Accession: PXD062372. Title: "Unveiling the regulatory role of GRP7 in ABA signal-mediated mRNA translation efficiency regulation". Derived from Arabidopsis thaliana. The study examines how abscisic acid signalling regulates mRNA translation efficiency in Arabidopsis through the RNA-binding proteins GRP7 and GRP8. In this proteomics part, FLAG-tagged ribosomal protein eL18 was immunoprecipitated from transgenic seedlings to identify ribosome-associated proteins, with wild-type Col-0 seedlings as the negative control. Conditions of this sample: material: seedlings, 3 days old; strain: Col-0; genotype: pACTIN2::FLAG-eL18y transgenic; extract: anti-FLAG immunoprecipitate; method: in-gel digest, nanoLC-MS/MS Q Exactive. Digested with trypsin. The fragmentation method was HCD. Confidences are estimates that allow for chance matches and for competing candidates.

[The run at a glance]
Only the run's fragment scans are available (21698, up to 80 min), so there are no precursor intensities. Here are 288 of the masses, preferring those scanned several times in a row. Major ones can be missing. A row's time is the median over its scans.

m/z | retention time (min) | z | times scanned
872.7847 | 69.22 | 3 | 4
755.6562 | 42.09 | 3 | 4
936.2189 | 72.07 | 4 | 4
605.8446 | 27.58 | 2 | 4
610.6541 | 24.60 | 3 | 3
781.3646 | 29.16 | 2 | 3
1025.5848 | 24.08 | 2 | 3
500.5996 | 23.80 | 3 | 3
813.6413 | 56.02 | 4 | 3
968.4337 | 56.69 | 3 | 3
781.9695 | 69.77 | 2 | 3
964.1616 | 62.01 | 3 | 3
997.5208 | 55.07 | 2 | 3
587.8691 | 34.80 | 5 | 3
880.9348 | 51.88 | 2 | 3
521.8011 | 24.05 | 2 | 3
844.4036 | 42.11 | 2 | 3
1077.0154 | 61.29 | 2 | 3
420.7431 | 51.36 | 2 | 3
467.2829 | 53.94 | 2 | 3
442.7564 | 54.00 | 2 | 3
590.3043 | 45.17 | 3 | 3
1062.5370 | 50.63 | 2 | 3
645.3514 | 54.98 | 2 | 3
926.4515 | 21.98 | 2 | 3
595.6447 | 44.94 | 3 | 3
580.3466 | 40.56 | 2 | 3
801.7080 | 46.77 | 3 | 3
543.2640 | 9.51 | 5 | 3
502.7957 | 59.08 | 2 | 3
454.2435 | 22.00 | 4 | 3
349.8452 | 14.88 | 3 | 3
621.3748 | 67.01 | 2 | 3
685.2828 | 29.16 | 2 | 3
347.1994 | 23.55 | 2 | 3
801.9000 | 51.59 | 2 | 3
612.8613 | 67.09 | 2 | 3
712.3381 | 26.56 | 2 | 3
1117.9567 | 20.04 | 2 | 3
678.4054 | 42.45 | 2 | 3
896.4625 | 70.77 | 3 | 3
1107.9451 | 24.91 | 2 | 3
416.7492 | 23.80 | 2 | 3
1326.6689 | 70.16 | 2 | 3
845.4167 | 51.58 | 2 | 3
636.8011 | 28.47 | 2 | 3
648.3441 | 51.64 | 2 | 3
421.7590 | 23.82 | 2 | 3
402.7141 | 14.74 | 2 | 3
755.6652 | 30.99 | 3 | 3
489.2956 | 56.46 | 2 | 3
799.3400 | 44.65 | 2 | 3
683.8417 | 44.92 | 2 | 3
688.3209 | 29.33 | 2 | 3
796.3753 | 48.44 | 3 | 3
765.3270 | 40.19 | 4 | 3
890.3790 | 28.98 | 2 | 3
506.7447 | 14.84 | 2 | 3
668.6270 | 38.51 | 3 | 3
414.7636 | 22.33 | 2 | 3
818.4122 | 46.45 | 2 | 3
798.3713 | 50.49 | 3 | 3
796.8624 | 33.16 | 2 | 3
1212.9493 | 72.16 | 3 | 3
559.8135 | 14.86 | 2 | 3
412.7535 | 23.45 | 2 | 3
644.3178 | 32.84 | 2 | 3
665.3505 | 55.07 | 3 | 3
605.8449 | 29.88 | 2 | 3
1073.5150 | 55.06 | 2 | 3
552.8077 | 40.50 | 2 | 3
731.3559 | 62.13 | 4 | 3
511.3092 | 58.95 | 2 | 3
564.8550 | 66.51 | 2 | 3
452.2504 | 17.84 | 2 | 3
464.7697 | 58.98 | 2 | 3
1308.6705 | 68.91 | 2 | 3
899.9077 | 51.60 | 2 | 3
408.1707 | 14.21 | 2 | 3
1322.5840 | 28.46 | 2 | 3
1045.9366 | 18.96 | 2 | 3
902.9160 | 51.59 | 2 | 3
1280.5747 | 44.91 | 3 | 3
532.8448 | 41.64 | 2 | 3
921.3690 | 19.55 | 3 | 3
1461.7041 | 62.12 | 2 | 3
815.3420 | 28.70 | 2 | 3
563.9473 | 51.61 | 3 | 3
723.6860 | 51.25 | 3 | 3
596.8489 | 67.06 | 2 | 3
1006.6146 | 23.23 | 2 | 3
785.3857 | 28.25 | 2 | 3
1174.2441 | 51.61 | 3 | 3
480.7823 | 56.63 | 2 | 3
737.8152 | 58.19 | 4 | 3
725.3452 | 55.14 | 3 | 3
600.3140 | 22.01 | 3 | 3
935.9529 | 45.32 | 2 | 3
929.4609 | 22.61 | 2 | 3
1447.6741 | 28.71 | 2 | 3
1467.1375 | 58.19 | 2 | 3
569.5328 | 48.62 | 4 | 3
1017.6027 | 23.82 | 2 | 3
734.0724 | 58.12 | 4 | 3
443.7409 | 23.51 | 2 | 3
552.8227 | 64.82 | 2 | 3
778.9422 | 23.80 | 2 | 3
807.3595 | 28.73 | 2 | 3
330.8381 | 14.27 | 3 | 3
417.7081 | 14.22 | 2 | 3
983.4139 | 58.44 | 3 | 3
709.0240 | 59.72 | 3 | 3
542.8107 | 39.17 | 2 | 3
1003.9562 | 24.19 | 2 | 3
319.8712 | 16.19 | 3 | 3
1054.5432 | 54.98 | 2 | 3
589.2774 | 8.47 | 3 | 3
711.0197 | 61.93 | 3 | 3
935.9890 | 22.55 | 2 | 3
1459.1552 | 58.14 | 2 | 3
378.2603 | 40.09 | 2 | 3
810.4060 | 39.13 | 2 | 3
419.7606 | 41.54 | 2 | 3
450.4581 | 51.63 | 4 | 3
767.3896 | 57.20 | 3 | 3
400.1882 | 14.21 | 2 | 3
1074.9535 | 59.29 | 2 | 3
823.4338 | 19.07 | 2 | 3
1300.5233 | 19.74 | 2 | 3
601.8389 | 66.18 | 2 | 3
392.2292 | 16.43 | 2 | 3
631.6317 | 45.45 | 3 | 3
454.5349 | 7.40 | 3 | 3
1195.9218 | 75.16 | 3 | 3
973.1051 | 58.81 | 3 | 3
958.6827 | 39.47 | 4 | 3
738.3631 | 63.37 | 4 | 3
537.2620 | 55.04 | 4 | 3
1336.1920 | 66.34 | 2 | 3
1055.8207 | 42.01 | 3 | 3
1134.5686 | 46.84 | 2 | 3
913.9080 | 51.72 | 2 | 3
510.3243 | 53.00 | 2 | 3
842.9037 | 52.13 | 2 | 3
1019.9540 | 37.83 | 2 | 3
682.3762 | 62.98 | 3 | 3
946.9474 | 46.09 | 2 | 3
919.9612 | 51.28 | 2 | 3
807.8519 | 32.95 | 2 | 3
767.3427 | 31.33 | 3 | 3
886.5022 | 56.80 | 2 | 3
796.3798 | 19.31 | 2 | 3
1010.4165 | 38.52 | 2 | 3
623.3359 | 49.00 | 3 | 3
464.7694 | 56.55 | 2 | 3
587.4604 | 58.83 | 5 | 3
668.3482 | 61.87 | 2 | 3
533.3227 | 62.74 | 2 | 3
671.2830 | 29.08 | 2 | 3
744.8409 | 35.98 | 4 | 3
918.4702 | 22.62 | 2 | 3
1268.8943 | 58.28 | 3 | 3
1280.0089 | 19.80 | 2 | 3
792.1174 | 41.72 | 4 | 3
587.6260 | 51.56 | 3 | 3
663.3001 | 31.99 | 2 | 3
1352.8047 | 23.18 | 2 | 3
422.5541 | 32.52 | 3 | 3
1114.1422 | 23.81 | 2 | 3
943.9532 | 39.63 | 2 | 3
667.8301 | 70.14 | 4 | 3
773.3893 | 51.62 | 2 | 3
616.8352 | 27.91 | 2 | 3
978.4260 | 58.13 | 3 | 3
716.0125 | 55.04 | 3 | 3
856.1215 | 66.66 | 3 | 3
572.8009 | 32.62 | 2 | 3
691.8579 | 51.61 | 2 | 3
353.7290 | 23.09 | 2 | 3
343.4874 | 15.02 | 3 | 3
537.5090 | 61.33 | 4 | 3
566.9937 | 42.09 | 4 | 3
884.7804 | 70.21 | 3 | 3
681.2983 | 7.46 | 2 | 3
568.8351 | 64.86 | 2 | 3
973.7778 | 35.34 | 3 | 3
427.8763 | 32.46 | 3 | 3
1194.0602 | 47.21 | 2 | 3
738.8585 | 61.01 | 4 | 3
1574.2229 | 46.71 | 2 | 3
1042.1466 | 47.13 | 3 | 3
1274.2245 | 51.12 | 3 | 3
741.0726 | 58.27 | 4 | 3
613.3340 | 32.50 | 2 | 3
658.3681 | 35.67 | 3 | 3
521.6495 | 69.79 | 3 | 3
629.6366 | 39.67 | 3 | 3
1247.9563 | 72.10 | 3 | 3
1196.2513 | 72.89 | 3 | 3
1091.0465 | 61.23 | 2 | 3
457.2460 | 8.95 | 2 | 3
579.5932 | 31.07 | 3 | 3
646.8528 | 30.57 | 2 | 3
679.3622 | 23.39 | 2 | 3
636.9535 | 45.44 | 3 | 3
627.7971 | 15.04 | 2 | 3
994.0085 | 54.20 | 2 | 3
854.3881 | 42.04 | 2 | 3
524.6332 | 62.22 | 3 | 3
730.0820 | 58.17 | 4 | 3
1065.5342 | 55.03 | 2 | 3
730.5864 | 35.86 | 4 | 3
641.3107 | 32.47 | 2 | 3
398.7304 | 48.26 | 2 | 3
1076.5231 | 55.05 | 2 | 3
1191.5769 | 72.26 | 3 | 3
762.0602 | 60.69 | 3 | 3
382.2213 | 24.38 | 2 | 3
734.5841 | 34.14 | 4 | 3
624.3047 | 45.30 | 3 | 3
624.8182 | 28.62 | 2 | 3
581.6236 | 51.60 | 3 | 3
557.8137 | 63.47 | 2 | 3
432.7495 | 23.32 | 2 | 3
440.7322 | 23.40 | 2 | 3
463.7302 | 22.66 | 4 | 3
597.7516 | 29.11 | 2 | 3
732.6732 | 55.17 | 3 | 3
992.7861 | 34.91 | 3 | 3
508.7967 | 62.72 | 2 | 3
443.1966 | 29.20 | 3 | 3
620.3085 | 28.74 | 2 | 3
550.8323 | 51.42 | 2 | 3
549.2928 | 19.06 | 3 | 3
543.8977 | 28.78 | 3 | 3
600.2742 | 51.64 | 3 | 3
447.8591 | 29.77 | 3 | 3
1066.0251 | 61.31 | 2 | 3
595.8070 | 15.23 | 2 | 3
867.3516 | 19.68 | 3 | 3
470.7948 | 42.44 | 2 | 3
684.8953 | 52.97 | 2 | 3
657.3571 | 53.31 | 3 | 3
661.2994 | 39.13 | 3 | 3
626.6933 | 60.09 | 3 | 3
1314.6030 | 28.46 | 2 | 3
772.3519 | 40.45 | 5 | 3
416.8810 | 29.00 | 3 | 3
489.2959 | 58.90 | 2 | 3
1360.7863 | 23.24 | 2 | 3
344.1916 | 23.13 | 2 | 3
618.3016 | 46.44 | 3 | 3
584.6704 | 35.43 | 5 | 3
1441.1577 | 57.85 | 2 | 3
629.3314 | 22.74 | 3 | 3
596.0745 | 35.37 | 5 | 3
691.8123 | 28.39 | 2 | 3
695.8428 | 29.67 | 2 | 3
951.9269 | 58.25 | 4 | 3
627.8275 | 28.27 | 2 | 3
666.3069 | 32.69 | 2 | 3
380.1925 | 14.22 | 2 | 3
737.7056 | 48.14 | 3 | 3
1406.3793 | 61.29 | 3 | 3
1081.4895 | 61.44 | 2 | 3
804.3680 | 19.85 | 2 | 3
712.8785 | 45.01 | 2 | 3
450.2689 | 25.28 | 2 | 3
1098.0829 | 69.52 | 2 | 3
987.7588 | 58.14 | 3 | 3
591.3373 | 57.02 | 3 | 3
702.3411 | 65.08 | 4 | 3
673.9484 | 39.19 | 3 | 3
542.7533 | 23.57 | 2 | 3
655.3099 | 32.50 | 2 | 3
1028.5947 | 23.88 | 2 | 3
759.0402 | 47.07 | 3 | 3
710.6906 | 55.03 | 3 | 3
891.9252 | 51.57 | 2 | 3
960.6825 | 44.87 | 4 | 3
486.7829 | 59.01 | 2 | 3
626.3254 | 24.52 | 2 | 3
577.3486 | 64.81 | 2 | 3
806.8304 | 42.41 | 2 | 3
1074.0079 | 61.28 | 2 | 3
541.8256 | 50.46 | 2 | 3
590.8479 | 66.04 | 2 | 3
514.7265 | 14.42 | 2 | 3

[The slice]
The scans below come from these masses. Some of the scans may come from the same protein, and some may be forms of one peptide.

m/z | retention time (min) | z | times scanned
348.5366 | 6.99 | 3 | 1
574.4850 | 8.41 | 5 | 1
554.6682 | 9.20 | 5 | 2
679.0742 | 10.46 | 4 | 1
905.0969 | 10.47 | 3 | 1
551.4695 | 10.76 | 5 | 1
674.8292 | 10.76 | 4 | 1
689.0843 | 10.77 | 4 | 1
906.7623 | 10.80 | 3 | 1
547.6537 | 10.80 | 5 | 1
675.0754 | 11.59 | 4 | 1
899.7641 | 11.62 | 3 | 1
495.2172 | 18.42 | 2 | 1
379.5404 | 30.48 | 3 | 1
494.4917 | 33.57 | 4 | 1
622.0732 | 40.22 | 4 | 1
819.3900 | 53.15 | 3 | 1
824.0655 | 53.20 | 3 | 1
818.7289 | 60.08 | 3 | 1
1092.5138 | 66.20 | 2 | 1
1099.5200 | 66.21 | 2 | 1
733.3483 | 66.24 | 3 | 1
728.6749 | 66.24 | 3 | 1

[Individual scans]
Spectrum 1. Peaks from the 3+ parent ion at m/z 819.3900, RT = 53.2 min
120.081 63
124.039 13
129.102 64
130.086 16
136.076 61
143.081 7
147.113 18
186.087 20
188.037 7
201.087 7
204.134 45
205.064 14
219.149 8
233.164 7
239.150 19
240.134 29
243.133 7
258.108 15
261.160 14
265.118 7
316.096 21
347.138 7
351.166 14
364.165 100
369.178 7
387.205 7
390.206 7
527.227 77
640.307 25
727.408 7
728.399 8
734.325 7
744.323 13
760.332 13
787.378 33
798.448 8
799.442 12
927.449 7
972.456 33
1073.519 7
Top candidate: QKELFVAAEGM[Oxidation]YTGQFLYC[Carbamidomethyl]GK (90%)
From: Large ribosomal subunit protein uL2z (RPL8A, P46286) (or a close relative)
Fragment matches: y3 364.17 | y4 527.23 | y1-18 129.10 | b2-18(2+) 120.08 | imm(Y) 136.08 | y2 204.13 | y6 787.38 | y8 972.46 | b2-17 240.13 | y5 640.31 | int(GQ) 186.09 | b2-18 239.15 | y1 147.11 | y1-17 130.09 | int(AEG) 258.11 | int(GM[Oxidation]) 205.06 | int(LF) 261.16 | b7-18 798.45 | b6-17 728.40 | b6-18 727.41 | int(AA) 143.08 | int(LF-28) 233.16 | int(YT) 265.12 | b3-17 369.18 | y3-17 347.14 | int(AE) 201.09 | int(EL) 243.13

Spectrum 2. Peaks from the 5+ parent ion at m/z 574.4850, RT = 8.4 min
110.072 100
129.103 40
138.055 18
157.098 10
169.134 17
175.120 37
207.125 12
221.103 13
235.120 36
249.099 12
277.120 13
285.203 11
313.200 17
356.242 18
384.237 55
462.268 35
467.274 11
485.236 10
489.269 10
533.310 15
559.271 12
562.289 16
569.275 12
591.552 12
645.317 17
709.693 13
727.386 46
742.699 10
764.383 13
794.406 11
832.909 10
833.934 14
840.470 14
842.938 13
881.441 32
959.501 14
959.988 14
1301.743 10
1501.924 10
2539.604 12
Top candidate: RGVAM[Oxidation]NPVEHPHGGGNHQHIGHASTVR (99%)
From: Large ribosomal subunit protein uL2z (RPL8A, P46286) (or a close relative)
Fragment matches: imm(H) 110.07 | b4 384.24 | y7 727.39 | int(GV-28) 129.10 | y1 175.12 | int(HP) 235.12 | y4 462.27 | y17(2+) 881.44 | a4 356.24 | b6 645.32 | b3 313.20 | y5 533.31 | y8 840.47 | y20(3+) 709.69 | y15(2+) 764.38 | int(HP-28) 207.13 | b5-64 467.27 | a3 285.20 | y16(2+) 832.91 | int(GV) 157.10 | y9(2+) 489.27

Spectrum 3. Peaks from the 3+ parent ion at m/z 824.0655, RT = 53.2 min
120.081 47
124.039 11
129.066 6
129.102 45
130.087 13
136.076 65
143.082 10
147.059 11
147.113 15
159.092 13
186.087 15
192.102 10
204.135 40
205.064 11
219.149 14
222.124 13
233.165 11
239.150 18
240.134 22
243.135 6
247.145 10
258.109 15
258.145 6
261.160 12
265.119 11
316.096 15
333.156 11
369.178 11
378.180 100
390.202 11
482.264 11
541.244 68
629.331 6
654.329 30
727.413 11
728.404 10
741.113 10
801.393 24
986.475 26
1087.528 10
Top candidate: QKELFVAAEGM[Oxidation]YTGQFLYC[Propionamide]GK (40%); or none of these (60%)
From: Large ribosomal subunit protein uL2z (RPL8A, P46286) (or a close relative), if the peptide is right
Fragment matches: y3 378.18 | y4 541.24 | imm(Y) 136.08 | b2-18(2+) 120.08 | y1-18 129.10 | y2 204.14 | y5 654.33 | y8 986.48 | y6 801.39 | b2-17 240.13 | b2-18 239.15 | y1 147.11 | int(AEG) 258.11 | int(GQ) 186.09 | int(FV-28) 219.15 | y1-17 130.09 | int(LF) 261.16 | b3-17 369.18 | int(LF-28) 233.17 | int(YT) 265.12 | int(GM[Oxidation]) 205.06 | int(GQF) 333.16 | int(ELF) 390.20 | b4-17 482.26 | b6-18 727.41 | int(AA) 143.08 | y9 1087.53 | b6-17 728.40 | int(FV) 247.15 | int(EL) 243.14 | b5-17 629.33 | int(KE) 258.15

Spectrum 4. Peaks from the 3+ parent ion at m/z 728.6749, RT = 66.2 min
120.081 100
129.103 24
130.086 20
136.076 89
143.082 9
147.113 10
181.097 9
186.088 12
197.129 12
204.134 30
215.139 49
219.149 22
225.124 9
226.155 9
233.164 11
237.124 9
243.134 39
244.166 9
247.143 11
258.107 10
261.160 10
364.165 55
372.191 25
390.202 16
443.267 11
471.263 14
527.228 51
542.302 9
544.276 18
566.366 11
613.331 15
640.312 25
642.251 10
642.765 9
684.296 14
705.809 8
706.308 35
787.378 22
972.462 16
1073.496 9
Against scan 1, the neutral mass is about 272.15 Da lighter. The peaks in common include that scan's y1, y2, y3, y4, y5, y6 and y8.
Top candidate: ELFVAAEGMYTGQFLYC[Carbamidomethyl]GK (99%)
From: Large ribosomal subunit protein uL2z (RPL8A, P46286) (or a close relative)
Fragment matches: imm(F) 120.08 | imm(Y) 136.08 | y3 364.17 | y4 527.23 | a2 215.14 | b2 243.13 | y2 204.13 | y5 640.31 | b3-18 372.19 | y1-18 129.10 | y6 787.38 | int(FV-28) 219.15 | y1-17 130.09 | b3 390.20 | y8 972.46 | b6-18 613.33 | b4-18 471.26 | int(GQ) 186.09 | int(LF-28) 233.16 | int(FV) 247.14 | y1 147.11 | int(LF) 261.16 | int(AEG) 258.11 | b5-18 542.30 | int(AA) 143.08 | b2-18 225.12

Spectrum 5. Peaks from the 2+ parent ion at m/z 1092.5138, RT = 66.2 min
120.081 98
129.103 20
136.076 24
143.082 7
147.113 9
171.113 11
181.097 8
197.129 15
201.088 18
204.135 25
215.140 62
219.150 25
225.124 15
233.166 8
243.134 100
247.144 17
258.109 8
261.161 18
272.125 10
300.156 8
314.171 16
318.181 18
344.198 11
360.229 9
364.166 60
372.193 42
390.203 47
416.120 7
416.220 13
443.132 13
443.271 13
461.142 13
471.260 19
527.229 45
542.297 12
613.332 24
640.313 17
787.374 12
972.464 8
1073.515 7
Same neutral mass as scan 4, in a different charge state and at about the same time. The peaks in common include that scan's b2, b3, y1, y2, y3, y4, y5 and y8.
Top candidate: ELFVAAEGMYTGQFLYC[Carbamidomethyl]GK (99%)
From: Large ribosomal subunit protein uL2z (RPL8A, P46286) (or a close relative)
Fragment matches: b2 243.13 | imm(F) 120.08 | a2 215.14 | y3 364.17 | b3 390.20 | y4 527.23 | b3-18 372.19 | y2 204.14 | int(FV-28) 219.15 | b6-18 613.33 | imm(Y) 136.08 | y1-18 129.10 | b4-18 471.26 | int(FVA) 318.18 | int(AE) 201.09 | int(LF) 261.16 | y5 640.31 | int(FV) 247.14 | b2-18 225.12 | b5-18 542.30 | int(VA) 171.11 | int(AAE) 272.13 | y1 147.11 | int(LFV) 360.23 | y8 972.46 | int(AEG) 258.11 | int(LF-28) 233.17 | int(AA) 143.08 | y9 1073.52

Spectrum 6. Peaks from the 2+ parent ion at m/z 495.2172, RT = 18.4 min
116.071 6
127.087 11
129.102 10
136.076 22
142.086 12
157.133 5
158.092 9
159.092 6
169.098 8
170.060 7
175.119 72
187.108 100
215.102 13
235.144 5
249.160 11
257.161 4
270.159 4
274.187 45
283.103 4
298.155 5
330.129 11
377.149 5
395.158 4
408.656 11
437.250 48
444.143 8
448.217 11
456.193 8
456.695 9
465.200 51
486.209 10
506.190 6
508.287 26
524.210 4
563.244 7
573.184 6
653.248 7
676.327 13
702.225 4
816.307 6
Top candidate: LYEEEIR and a calcium ion in place of two protons (+37.947 Da), position not fixed by the fragments (90%)
Fragment matches: y1 175.12 | imm(Y) 136.08 | a2 249.16 | p-18(2+) 486.21 | y1-17 158.09 | b3 444.14 | b4 573.18 | b5 702.23

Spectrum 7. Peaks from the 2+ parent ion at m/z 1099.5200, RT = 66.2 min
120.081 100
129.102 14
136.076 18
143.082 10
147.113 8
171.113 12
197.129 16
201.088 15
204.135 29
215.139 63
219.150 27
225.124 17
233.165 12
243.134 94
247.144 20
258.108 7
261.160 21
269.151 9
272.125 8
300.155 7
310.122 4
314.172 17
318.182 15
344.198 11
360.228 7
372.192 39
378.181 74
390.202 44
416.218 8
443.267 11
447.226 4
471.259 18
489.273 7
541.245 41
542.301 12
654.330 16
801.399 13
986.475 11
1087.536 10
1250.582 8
Against scan 5, this peptide measures about 14.01 Da heavier. The peaks in common include that scan's b2, b3, y1 and y2. Shifted by that mass: scan 5's y3 to 378.18, y4 to 541.25, y5 to 654.33, y8 to 986.48, y9 to 1087.54.
Top candidate: ELFVAAEGMYTGQFLYC[Propionamide]GK (90%)
From: Large ribosomal subunit protein uL2z (RPL8A, P46286) (or a close relative)
Fragment matches: imm(F) 120.08 | b2 243.13 | y3 378.18 | a2 215.14 | b3 390.20 | y4 541.25 | b3-18 372.19 | y2 204.14 | int(FV-28) 219.15 | int(LF) 261.16 | int(FV) 247.14 | imm(Y) 136.08 | b4-18 471.26 | b2-18 225.12 | y5 654.33 | int(FVA) 318.18 | int(AE) 201.09 | y1-18 129.10 | y6 801.40 | int(VA) 171.11 | b5-18 542.30 | int(LF-28) 233.17 | y8 986.48 | y9 1087.54 | int(AA) 143.08 | int(AAE) 272.13 | y1 147.11 | y10 1250.58 | int(LFV) 360.23 | int(AEG) 258.11 | b4 489.27

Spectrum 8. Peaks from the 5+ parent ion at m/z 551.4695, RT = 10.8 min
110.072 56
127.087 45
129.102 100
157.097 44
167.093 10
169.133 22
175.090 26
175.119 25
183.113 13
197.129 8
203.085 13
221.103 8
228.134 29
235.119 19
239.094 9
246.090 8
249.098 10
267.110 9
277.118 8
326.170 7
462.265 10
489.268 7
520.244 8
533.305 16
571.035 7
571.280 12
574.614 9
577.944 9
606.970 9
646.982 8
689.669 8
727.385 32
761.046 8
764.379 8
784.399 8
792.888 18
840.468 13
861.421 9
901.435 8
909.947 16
Compared with scan 2, the neutral mass is about 115.08 Da lighter. Recurring here: that scan's y1, y4, y5, y7, y8 and y9(2+).
Top candidate: GVAMNPVEHPHGGGNH[Carbamidomethyl]QHIGHASTVR (55%); or GVAMNPVEHPHGGGNHQH[Carbamidomethyl]IGHASTVR (10%); or none of these (35%)
From: Large ribosomal subunit protein uL2z (RPL8A, P46286) (or a close relative), if the peptide is right
Fragment matches, taking the likeliest candidate: a2 129.10 | imm(H) 110.07 | b2 157.10 | y7 727.39 | b3 228.13 | int(AM-28) 175.09 | y1 175.12 | int(PV-28) 169.13 | int(HP) 235.12 | y15(2+) 792.89 | y5 533.31 | y17(2+) 909.95 | int(AM) 203.09 | y8 840.47 | y4 462.27 | int(EH-18) 249.10 | int(EH) 267.11 | y17(3+) 606.97 | y16(3+) 574.61 | y16(2+) 861.42 | y14(2+) 764.38 | y21(3+) 761.05 | int(MN) 246.09 | int(PV) 197.13 | y17-17(2+) 901.44 | y9(2+) 489.27 | int(PVE) 326.17

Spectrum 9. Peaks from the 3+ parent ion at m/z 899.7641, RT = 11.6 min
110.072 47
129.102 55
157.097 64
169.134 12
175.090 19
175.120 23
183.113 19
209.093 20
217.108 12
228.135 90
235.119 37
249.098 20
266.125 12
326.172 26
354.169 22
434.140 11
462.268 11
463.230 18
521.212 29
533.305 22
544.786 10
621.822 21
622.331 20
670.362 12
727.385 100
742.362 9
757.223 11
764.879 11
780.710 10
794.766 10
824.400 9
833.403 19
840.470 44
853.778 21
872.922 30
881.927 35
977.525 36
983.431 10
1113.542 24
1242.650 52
Compared with scan 2, this peptide measures about 171.12 Da lighter. Recurring here: that scan's y1, y4, y5, y7 and y8.
Top candidate: GVAMNPVEHPHGGGN[Deamidated]HQHIGHASTVR (95%)
From: Large ribosomal subunit protein uL2z (RPL8A, P46286) (or a close relative)
Fragment matches: y7 727.39 | b3 228.14 | b2 157.10 | a2 129.10 | y11 1242.65 | imm(H) 110.07 | y8 840.47 | int(HP) 235.12 | y9 977.53 | y17(2+) 881.93 | y17-18(2+) 872.92 | int(PHGGGN[Deamidated]) 521.21 | int(PVE) 326.17 | y1 175.12 | y5 533.31 | y11(2+) 621.82 | y16(2+) 833.40 | int(PVEH) 463.23 | y6 670.36 | int(HQ) 266.13 | y4 462.27 | y15(2+) 764.88 | y10-17(2+) 544.79 | y16-18(2+) 824.40

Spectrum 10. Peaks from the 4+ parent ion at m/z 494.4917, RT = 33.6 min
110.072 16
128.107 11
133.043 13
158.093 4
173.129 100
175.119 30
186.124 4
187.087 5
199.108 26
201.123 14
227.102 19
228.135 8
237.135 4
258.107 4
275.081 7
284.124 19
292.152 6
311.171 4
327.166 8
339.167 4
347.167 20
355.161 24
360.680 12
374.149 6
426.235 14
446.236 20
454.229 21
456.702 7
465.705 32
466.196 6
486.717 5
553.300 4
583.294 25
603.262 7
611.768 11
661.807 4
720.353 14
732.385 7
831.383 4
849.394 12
Top candidate: SIPEGAVVC[Carbamidomethyl]NVEHHVGDR (90%)
From: Large ribosomal subunit protein uL2z (RPL8A, P46286)
Fragment matches: a2 173.13 | y1 175.12 | int(PE-28) 199.11 | y5 583.29 | int(PEGA) 355.16 | int(PEGAV) 454.23 | y4 446.24 | y3 347.17 | int(PEG) 284.12 | int(PE) 227.10 | imm(H) 110.07 | y6 720.35 | b2 201.12 | imm(C(cam)) 133.04 | y6(2+) 360.68 | y7 849.39 | y10(2+) 611.77 | int(GAV) 228.14 | int(C[Carbamidomethyl]N) 275.08 | y10-17(2+) 603.26 | y5(2+) 292.15 | int(VC[Carbamidomethyl]N) 374.15 | int(PEGAVV) 553.30 | int(EGA) 258.11 | int(HV) 237.14 | y1-17 158.09 | y7-18 831.38

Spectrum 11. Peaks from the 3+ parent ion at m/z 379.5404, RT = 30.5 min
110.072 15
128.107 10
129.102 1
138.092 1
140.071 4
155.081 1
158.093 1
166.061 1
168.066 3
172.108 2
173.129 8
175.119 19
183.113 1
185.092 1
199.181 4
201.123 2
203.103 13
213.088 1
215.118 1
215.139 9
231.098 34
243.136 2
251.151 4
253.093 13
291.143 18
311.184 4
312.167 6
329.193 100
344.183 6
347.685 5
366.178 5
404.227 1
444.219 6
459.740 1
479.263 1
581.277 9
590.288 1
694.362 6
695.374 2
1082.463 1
Top candidate: VTEIIHDPGR (99%)
From: Large ribosomal subunit protein uL2z (RPL8A, P46286) (or a close relative)
Fragment matches: y3 329.19 | int(TE) 231.10 | y1 175.12 | y5(2+) 291.14 | imm(H) 110.07 | int(TE-28) 203.10 | int(HD) 253.09 | y5 581.28 | int(EI-28) 215.14 | a2 173.13 | y4 444.22 | int(TEI) 344.18 | y3-17 312.17 | y6 694.36 | int(IHD) 366.18 | y6(2+) 347.69 | int(IH) 251.15 | y3-18 311.18 | b2 201.12 | int(EI) 243.14 | int(DP) 213.09 | y1-17 158.09 | int(IIHD) 479.26 | int(DP-28) 185.09 | b2-18 183.11 | y8-18(2+) 459.74 | int(PG) 155.08 | y7(2+) 404.23

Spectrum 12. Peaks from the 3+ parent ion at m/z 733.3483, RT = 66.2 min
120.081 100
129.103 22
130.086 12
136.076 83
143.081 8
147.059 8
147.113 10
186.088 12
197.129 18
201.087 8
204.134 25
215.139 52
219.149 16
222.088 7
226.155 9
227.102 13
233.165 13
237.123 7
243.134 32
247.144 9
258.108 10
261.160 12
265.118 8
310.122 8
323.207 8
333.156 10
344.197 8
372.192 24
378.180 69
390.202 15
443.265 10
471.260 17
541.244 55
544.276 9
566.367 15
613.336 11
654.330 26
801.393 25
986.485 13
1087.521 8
The same neutral mass as scan 7, in a different charge state and at about the same time. The peaks in common include that scan's y1, y2, y3, y4, y5, y6, y8 and y9.
Top candidate: ELFVAAEGMYTGQFLYC[Propionamide]GK (90%)
From: Large ribosomal subunit protein uL2z (RPL8A, P46286) (or a close relative)
Fragment matches: imm(F) 120.08 | imm(Y) 136.08 | y3 378.18 | y4 541.24 | a2 215.14 | b2 243.13 | y5 654.33 | y6 801.39 | y2 204.13 | b3-18 372.19 | y1-18 129.10 | b4-18 471.26 | int(FV-28) 219.15 | b3 390.20 | y8 986.49 | int(LF-28) 233.17 | int(GQ) 186.09 | int(LF) 261.16 | y1-17 130.09 | b6-18 613.34 | int(AEG) 258.11 | int(GQF) 333.16 | y1 147.11 | int(FV) 247.14 | int(YT) 265.12 | int(AA) 143.08 | y9 1087.52 | int(AE) 201.09 | int(YT-28) 237.12

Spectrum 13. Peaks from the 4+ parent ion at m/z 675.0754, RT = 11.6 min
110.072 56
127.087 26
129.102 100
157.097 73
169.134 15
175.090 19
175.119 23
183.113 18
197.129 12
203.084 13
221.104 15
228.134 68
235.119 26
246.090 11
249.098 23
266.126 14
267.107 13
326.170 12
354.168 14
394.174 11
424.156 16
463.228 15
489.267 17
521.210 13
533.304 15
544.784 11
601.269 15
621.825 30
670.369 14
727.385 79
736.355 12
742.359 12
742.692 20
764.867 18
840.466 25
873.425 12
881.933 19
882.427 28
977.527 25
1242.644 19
The same neutral mass as scan 9, in a different charge state and at about the same time. The peaks in common include that scan's y6, y7, y8, y9, y11, y11(2+), y15(2+) and y17(2+).
Top candidate: GVAMNPVEHPHGGGN[Deamidated]HQHIGHASTVR (95%)
From: Large ribosomal subunit protein uL2z (RPL8A, P46286) (or a close relative)
Fragment matches: a2 129.10 | y7 727.39 | b2 157.10 | b3 228.13 | imm(H) 110.07 | y11(2+) 621.83 | y17(2+) iso1 882.43 | int(HP) 235.12 | y9 977.53 | y8 840.47 | y1 175.12 | int(EH-18) 249.10 | y21(3+) iso1 742.69 | int(AM-28) 175.09 | y11 1242.64 | y17(2+) 881.93 | y15(2+) 764.87 | y9(2+) 489.27 | int(PVEH) 463.23 | y5 533.30 | int(PV-28) 169.13 | y6 670.37 | int(HQ) 266.13 | int(PHGGGN[Deamidated]) 521.21 | int(EH) 267.11 | int(AM) 203.08 | y21(3+) 742.36 | int(PV) 197.13 | int(PVE) 326.17 | y14(2+) 736.36 | y10-17(2+) 544.78 | int(MN) 246.09

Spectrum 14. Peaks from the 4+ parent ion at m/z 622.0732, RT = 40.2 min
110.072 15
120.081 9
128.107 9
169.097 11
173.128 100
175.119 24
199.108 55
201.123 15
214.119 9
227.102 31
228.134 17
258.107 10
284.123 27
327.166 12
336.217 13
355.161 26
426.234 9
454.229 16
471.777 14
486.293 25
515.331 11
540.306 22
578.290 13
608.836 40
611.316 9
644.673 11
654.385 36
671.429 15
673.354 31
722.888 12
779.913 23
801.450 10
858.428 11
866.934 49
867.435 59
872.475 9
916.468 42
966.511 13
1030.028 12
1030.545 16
Against scan 10, this peptide measures about 510.33 Da heavier. Shared peaks include scan 10's b2 and y1. Moved by the same mass, divided by the ion's charge: that scan's y10(2+) to 866.93 (y15(2+) here).
Top candidate: SIPEGAVVC[Propionamide]NVEHHVGDRGVLAR (90%)
From: Large ribosomal subunit protein uL2z (RPL8A, P46286)
Fragment matches: a2 173.13 | y15(2+) iso1 867.44 | int(PE-28) 199.11 | y15(2+) 866.93 | y16(2+) 916.47 | y11(2+) 608.84 | y12(2+) 673.35 | int(PE) 227.10 | int(PEG) 284.12 | int(PEGA) 355.16 | y1 175.12 | y14(2+) 779.91 | y10(2+) 540.31 | int(GAV) 228.13 | int(PEGAV) 454.23 | y6 671.43 | imm(H) 110.07 | b2 201.12 | y9(2+) 471.78 | y15(3+) 578.29 | y6(2+) 336.22 | y19(2+) 1030.03 | y13(2+) 722.89 | y5 515.33 | y15-17(2+) 858.43 | int(EGA) 258.11 | y16(3+) 611.32 | int(NV) 214.12

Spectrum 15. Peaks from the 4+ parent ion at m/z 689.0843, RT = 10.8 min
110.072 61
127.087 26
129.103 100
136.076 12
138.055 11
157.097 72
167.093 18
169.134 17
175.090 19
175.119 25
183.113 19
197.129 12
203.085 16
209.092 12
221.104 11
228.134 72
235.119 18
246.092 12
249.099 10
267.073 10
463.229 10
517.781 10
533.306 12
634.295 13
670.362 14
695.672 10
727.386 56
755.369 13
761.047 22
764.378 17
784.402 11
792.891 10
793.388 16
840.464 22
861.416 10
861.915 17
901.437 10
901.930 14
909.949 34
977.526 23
Top candidate: GVAMNPVEHPHGGGNH[Carbamidomethyl]QHIGHASTVR (45%); or GVAMNPVEHPHGGGNHQH[Carbamidomethyl]IGHASTVR (15%); or GVAMNPVEHPH[Carbamidomethyl]GGGNHQHIGHASTVR (5%); or none of these (35%)
From: Large ribosomal subunit protein uL2z (RPL8A, P46286) (or a close relative), if the peptide is right
Fragment matches, taking the likeliest candidate: a2 129.10 | b3 228.13 | b2 157.10 | imm(H) 110.07 | y7 727.39 | y17(2+) 909.95 | y1 175.12 | y9 977.53 | y21(3+) 761.05 | y8 840.46 | int(AM-28) 175.09 | int(HP) 235.12 | y14(2+) 764.38 | y16(2+) iso1 861.92 | int(PV-28) 169.13 | int(AM) 203.09 | y15(2+) iso1 793.39 | y6 670.36 | y14-18(2+) 755.37 | int(MN) 246.09 | y5 533.31 | int(PV) 197.13 | int(PVEH) 463.23 | y17-17(2+) 901.44 | y15(2+) 792.89 | y19(3+) 695.67 | y16(2+) 861.42

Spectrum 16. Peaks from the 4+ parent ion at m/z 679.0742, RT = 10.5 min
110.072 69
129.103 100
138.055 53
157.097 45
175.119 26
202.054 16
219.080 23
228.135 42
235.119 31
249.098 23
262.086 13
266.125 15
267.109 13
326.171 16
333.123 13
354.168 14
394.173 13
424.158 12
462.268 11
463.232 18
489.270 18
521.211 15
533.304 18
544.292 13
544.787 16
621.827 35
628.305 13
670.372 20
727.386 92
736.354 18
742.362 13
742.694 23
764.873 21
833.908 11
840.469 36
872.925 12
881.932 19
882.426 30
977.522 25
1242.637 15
Relative to scan 13, the neutral mass is about 16.00 Da heavier. Shared peaks include scan 13's y8, y9, y9(2+), y11, y11(2+), y15(2+), y17(2+) and y21(3+).
Top candidate: GVAM[Oxidation]NPVEHPHGGGN[Deamidated]HQHIGHASTVR (90%)
From: Large ribosomal subunit protein uL2z (RPL8A, P46286) (or a close relative)
Fragment matches: a2 129.10 | y7 727.39 | imm(H) 110.07 | b2 157.10 | b3 228.14 | y8 840.47 | y11(2+) 621.83 | int(HP) 235.12 | y17(2+) iso1 882.43 | y1 175.12 | y9 977.52 | int(EH-18) 249.10 | int(AM[Oxidation]) 219.08 | y21(3+) iso1 742.69 | y15(2+) 764.87 | y17(2+) 881.93 | y5 533.30 | y9(2+) 489.27 | int(PVEH) 463.23 | y10-17(2+) 544.79 | int(PVE) 326.17 | y11 1242.64 | int(HQ) 266.13 | int(PHGGGN[Deamidated]) 521.21 | int(AM[Oxidation]N) 333.12 | y10-18(2+) 544.29 | y21(3+) 742.36 | int(EH) 267.11 | int(M[Oxidation]N) 262.09 | y17-18(2+) 872.93 | y4 462.27

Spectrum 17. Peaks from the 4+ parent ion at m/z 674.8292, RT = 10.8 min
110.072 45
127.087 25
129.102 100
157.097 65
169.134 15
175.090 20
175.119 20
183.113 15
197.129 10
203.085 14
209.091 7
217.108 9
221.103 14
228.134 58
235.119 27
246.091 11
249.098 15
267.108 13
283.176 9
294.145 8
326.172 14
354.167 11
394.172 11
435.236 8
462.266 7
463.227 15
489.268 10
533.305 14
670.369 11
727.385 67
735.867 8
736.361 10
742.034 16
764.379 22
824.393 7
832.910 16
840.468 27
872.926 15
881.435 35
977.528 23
Against scan 9, the neutral mass is about 0.98 Da lighter. Shared peaks include that scan's b3, y1, y4, y5, y6, y7, y8 and y9. Shifted by that mass, divided by the ion's charge: that scan's y15(2+) to 764.38, y16(2+) to 832.91, y17(2+) to 881.44.
Top candidate: GVAMNPVEHPHGGGNHQHIGHASTVR (99%)
From: Large ribosomal subunit protein uL2z (RPL8A, P46286) (or a close relative)
Fragment matches: a2 129.10 | y7 727.39 | b2 157.10 | b3 228.13 | imm(H) 110.07 | y17(2+) 881.44 | y8 840.47 | int(HP) 235.12 | y9 977.53 | y15(2+) 764.38 | y1 175.12 | int(AM-28) 175.09 | y21(3+) 742.03 | y16(2+) 832.91 | int(PV-28) 169.13 | y17-17(2+) 872.93 | int(PVEH) 463.23 | int(EH-18) 249.10 | y5 533.31 | int(AM) 203.09 | int(PVE) 326.17 | int(EH) 267.11 | int(MN) 246.09 | y6 670.37 | y9(2+) 489.27 | int(PV) 197.13 | y14(2+) 735.87 | y16-17(2+) 824.39 | y4 462.27

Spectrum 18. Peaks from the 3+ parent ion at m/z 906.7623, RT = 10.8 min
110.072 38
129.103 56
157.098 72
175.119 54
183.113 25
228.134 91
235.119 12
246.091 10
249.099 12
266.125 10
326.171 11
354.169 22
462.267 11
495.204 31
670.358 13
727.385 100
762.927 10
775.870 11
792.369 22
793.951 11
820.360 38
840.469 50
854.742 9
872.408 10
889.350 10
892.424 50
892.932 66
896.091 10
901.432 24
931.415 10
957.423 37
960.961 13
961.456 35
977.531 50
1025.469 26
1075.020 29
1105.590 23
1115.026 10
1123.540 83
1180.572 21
Against scan 17, this peptide measures about 21.98 Da heavier. The peaks in common include scan 17's b2, b3, y1, y4, y6, y7, y8 and y9.
Top candidate: GVAMNPVEHPHGGGNHQHIGHASTVR with a sodium ion in place of a proton (+21.982 Da); the site is not settled (90%)
From: Large ribosomal subunit protein uL2z (RPL8A, P46286) (or a close relative)
Fragment matches: y7 727.39 | b3 228.13 | y21(2+) 1123.54 | b2 157.10 | a2 129.10 | y1 175.12 | y8 840.47 | y9 977.53 | b8 820.36 | imm(H) 110.07 | b9 957.42 | y20(2+) 1075.02 | y19(2+) 1025.47 | y10 1105.59 | a8 792.37 | y22(2+) 1180.57 | y6 670.36 | int(HP) 235.12 | y4 462.27 | y21-17(2+) 1115.03 | int(HQ) 266.13 | int(MN) 246.09

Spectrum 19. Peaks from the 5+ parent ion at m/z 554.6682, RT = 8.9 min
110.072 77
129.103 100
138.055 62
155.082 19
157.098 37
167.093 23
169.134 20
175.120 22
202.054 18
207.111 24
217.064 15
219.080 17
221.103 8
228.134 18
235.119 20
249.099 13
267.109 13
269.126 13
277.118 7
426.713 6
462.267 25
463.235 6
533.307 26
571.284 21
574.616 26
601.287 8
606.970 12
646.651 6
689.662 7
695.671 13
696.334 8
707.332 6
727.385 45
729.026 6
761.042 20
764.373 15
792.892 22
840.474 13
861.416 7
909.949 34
Top candidate: GVAM[Oxidation]NPVEHPHGGGNHQH[Carbamidomethyl]IGHASTVR (35%); or GVAM[Oxidation]NPVEHPHGGGNH[Carbamidomethyl]QHIGHASTVR (35%); or none of these (30%)
From: Large ribosomal subunit protein uL2z (RPL8A, P46286) (or a close relative), if the peptide is right
Fragment matches, taking the likeliest candidate: a2 129.10 | imm(H) 110.07 | y7 727.39 | b2 157.10 | y17(2+) 909.95 | y5 533.31 | y16(3+) 574.62 | y4 462.27 | y15(2+) 792.89 | y1 175.12 | int(HP) 235.12 | y21(3+) 761.04 | b3 228.13 | int(AM[Oxidation]) 219.08 | y14(2+) 764.37 | y19(3+) 695.67 | int(EH-18) 249.10 | int(EH) 267.11 | y8 840.47 | y17(3+) 606.97 | y16(2+) 861.42 | int(PVEH) 463.24

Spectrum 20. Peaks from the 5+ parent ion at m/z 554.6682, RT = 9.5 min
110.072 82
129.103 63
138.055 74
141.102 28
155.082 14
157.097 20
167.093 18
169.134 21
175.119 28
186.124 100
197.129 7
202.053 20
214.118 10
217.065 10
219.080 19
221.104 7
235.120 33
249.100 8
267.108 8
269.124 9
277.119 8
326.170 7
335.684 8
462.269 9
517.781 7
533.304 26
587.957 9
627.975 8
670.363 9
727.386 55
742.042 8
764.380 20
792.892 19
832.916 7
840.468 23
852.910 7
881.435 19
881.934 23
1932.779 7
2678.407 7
Top candidate: unassigned

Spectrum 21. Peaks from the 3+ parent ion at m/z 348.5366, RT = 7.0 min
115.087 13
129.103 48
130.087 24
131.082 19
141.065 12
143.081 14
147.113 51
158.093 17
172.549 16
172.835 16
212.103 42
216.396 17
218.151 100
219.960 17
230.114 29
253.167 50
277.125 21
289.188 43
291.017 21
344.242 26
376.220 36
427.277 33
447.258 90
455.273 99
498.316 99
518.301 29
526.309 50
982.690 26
Top candidate: LRGQAAASAAK (99%)
From: Large ribosomal subunit protein uL2z (RPL8A, P46286)
Fragment matches: y2 218.15 | b4 455.27 | a5 498.32 | y5 447.26 | y1 147.11 | b5 526.31 | b2-17 253.17 | y1-18 129.10 | y3 289.19 | int(AAS-18) 212.10 | y4 376.22 | a4 427.28 | int(AAS) 230.11 | y1-17 130.09 | int(AA) 143.08 | int(AA-28) 115.09

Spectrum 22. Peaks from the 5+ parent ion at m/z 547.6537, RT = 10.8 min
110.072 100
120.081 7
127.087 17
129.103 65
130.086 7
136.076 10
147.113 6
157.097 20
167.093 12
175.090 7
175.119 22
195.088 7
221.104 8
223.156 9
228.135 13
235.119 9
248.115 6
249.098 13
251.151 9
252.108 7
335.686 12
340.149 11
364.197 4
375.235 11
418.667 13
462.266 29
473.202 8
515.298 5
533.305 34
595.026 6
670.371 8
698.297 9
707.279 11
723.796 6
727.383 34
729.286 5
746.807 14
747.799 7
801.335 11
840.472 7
Top candidate: GVAMNPVEHPHGGGNHQHIGHASTVR plus a calcium ion in place of two protons (+37.947 Da), site not determined (40%); or none of these (60%)
From: Large ribosomal subunit protein uL2z (RPL8A, P46286) (or a close relative), if the peptide is right
Fragment matches: imm(H) 110.07 | a2 129.10 | y7 727.38 | y5 533.31 | y4 462.27 | y1 175.12 | b2 157.10 | b15(2+) 746.81 | b3 228.14 | y6(2+) 335.69 | int(HG-28) 167.09 | y3 375.24 | int(HI-28) 223.16 | int(HI) 251.15 | int(HP) 235.12 | y6 670.37 | int(HG) 195.09 | int(NH) 252.11 | y8 840.47 | y5-18 515.30 | y7(2+) 364.20

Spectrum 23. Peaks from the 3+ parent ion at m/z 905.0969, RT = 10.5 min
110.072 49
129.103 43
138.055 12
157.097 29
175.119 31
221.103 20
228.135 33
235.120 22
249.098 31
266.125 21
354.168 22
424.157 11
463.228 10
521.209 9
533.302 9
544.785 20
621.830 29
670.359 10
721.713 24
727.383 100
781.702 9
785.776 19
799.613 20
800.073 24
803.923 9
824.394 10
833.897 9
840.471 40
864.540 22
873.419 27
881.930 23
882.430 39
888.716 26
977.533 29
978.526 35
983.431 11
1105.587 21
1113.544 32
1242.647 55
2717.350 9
Same neutral mass as scan 16, in a different charge state and at about the same time. Shared peaks include scan 16's y1, y5, y7, y8, y9, y11, y11(2+) and y17(2+).
Top candidate: GVAM[Oxidation]NPVEHPHGGGN[Deamidated]HQHIGHASTVR (80%); or none of these (20%)
From: Large ribosomal subunit protein uL2z (RPL8A, P46286) (or a close relative), if the peptide is right
Fragment matches: y7 727.38 | y11 1242.65 | imm(H) 110.07 | a2 129.10 | y8 840.47 | y17(2+) iso1 882.43 | b3 228.14 | y1 175.12 | b2 157.10 | y11(2+) 621.83 | y9 977.53 | y17-17(2+) 873.42 | y17(2+) 881.93 | int(HP) 235.12 | y10 1105.59 | int(HQ) 266.13 | y10-17(2+) 544.79 | int(PVEH) 463.23 | y6 670.36 | y16-18(2+) 824.39 | int(PHGGGN[Deamidated]) 521.21 | y5 533.30

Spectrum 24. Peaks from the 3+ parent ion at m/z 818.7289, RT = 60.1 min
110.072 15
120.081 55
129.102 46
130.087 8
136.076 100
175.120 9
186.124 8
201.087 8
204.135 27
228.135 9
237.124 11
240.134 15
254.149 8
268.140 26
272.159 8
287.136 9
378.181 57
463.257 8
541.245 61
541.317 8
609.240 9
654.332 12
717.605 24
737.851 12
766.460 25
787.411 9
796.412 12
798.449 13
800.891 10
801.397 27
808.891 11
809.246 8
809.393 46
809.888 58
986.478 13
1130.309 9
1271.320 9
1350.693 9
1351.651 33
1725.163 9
Top candidate: QKELFVAAEGMYTGQFLYC[Propionamide]GK (40%); or none of these (60%)
From: Large ribosomal subunit protein uL2z (RPL8A, P46286) (or a close relative), if the peptide is right
Fragment matches: imm(Y) 136.08 | y4 541.25 | y3 378.18 | b2-18(2+) 120.08 | y1-18 129.10 | y2 204.14 | y6 801.40 | b2-17 240.13 | b7-18 798.45 | y8 986.48 | y5 654.33 | int(TGQ) 287.14 | int(AE) 201.09 | y1-17 130.09 | y2-18 186.12

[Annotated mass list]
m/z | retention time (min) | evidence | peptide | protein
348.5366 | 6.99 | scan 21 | LRGQAAASAAK | RPL8A
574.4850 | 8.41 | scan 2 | RGVAM[Oxidation]NPVEHPHGGGNHQHIGHASTVR | RPL8A (or a close relative)
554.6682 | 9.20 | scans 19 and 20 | GVAM[Oxidation]NPVEHPHGGGNHQH[Carbamidomethyl]IGHASTVR (only a guess) | RPL8A (or a close relative), if the peptide is right
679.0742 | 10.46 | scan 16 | GVAM[Oxidation]NPVEHPHGGGN[Deamidated]HQHIGHASTVR | RPL8A (or a close relative)
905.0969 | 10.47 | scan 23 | GVAM[Oxidation]NPVEHPHGGGN[Deamidated]HQHIGHASTVR (uncertain) | RPL8A (or a close relative), if the peptide is right
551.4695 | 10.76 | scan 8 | GVAMNPVEHPHGGGNH[Carbamidomethyl]QHIGHASTVR (uncertain) | RPL8A (or a close relative), if the peptide is right
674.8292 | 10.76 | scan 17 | GVAMNPVEHPHGGGNHQHIGHASTVR | RPL8A (or a close relative)
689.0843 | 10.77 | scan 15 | GVAMNPVEHPHGGGNH[Carbamidomethyl]QHIGHASTVR (only a guess) | RPL8A (or a close relative), if the peptide is right
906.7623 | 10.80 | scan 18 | GVAMNPVEHPHGGGNHQHIGHASTVR with a sodium ion in place of a proton (+21.982 Da); the site is not settled | RPL8A (or a close relative)
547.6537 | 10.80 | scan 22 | GVAMNPVEHPHGGGNHQHIGHASTVR + a calcium ion in place of two protons (+37.947 Da) (site open) (only a guess) | RPL8A (or a close relative), if the peptide is right
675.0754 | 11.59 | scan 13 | GVAMNPVEHPHGGGN[Deamidated]HQHIGHASTVR | RPL8A (or a close relative)
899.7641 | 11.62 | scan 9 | GVAMNPVEHPHGGGN[Deamidated]HQHIGHASTVR | RPL8A (or a close relative)
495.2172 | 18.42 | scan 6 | LYEEEIR, carrying a calcium ion in place of two protons (+37.947 Da) at an undetermined site | -
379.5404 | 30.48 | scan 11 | VTEIIHDPGR | RPL8A (or a close relative)
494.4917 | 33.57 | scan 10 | SIPEGAVVC[Carbamidomethyl]NVEHHVGDR | RPL8A
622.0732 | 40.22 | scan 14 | SIPEGAVVC[Propionamide]NVEHHVGDRGVLAR | RPL8A
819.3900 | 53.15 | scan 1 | QKELFVAAEGM[Oxidation]YTGQFLYC[Carbamidomethyl]GK | RPL8A (or a close relative)
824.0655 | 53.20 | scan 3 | QKELFVAAEGM[Oxidation]YTGQFLYC[Propionamide]GK (only a guess) | RPL8A (or a close relative), if the peptide is right
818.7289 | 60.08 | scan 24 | QKELFVAAEGMYTGQFLYC[Propionamide]GK (only a guess) | RPL8A (or a close relative), if the peptide is right
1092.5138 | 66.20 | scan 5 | ELFVAAEGMYTGQFLYC[Carbamidomethyl]GK | RPL8A (or a close relative)
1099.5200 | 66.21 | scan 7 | ELFVAAEGMYTGQFLYC[Propionamide]GK | RPL8A (or a close relative)
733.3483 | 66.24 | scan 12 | ELFVAAEGMYTGQFLYC[Propionamide]GK | RPL8A (or a close relative)
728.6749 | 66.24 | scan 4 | ELFVAAEGMYTGQFLYC[Carbamidomethyl]GK | RPL8A (or a close relative)

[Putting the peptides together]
- Scans 1, 2, 4, 5, 7, 9, 10, 11, 12, 13, 14, 16, 17, 18 and 21: 8 peptides of Large ribosomal subunit protein uL2z (RPL8A, P46286). These scans cover residues 45-54, 72-92, 106-128, 200-226 and 246-256 of its 258 residues. 5 of the peptides could also come from a close relative. Scans 3, 8, 15, 19, 22, 23 and 24 may belong here too.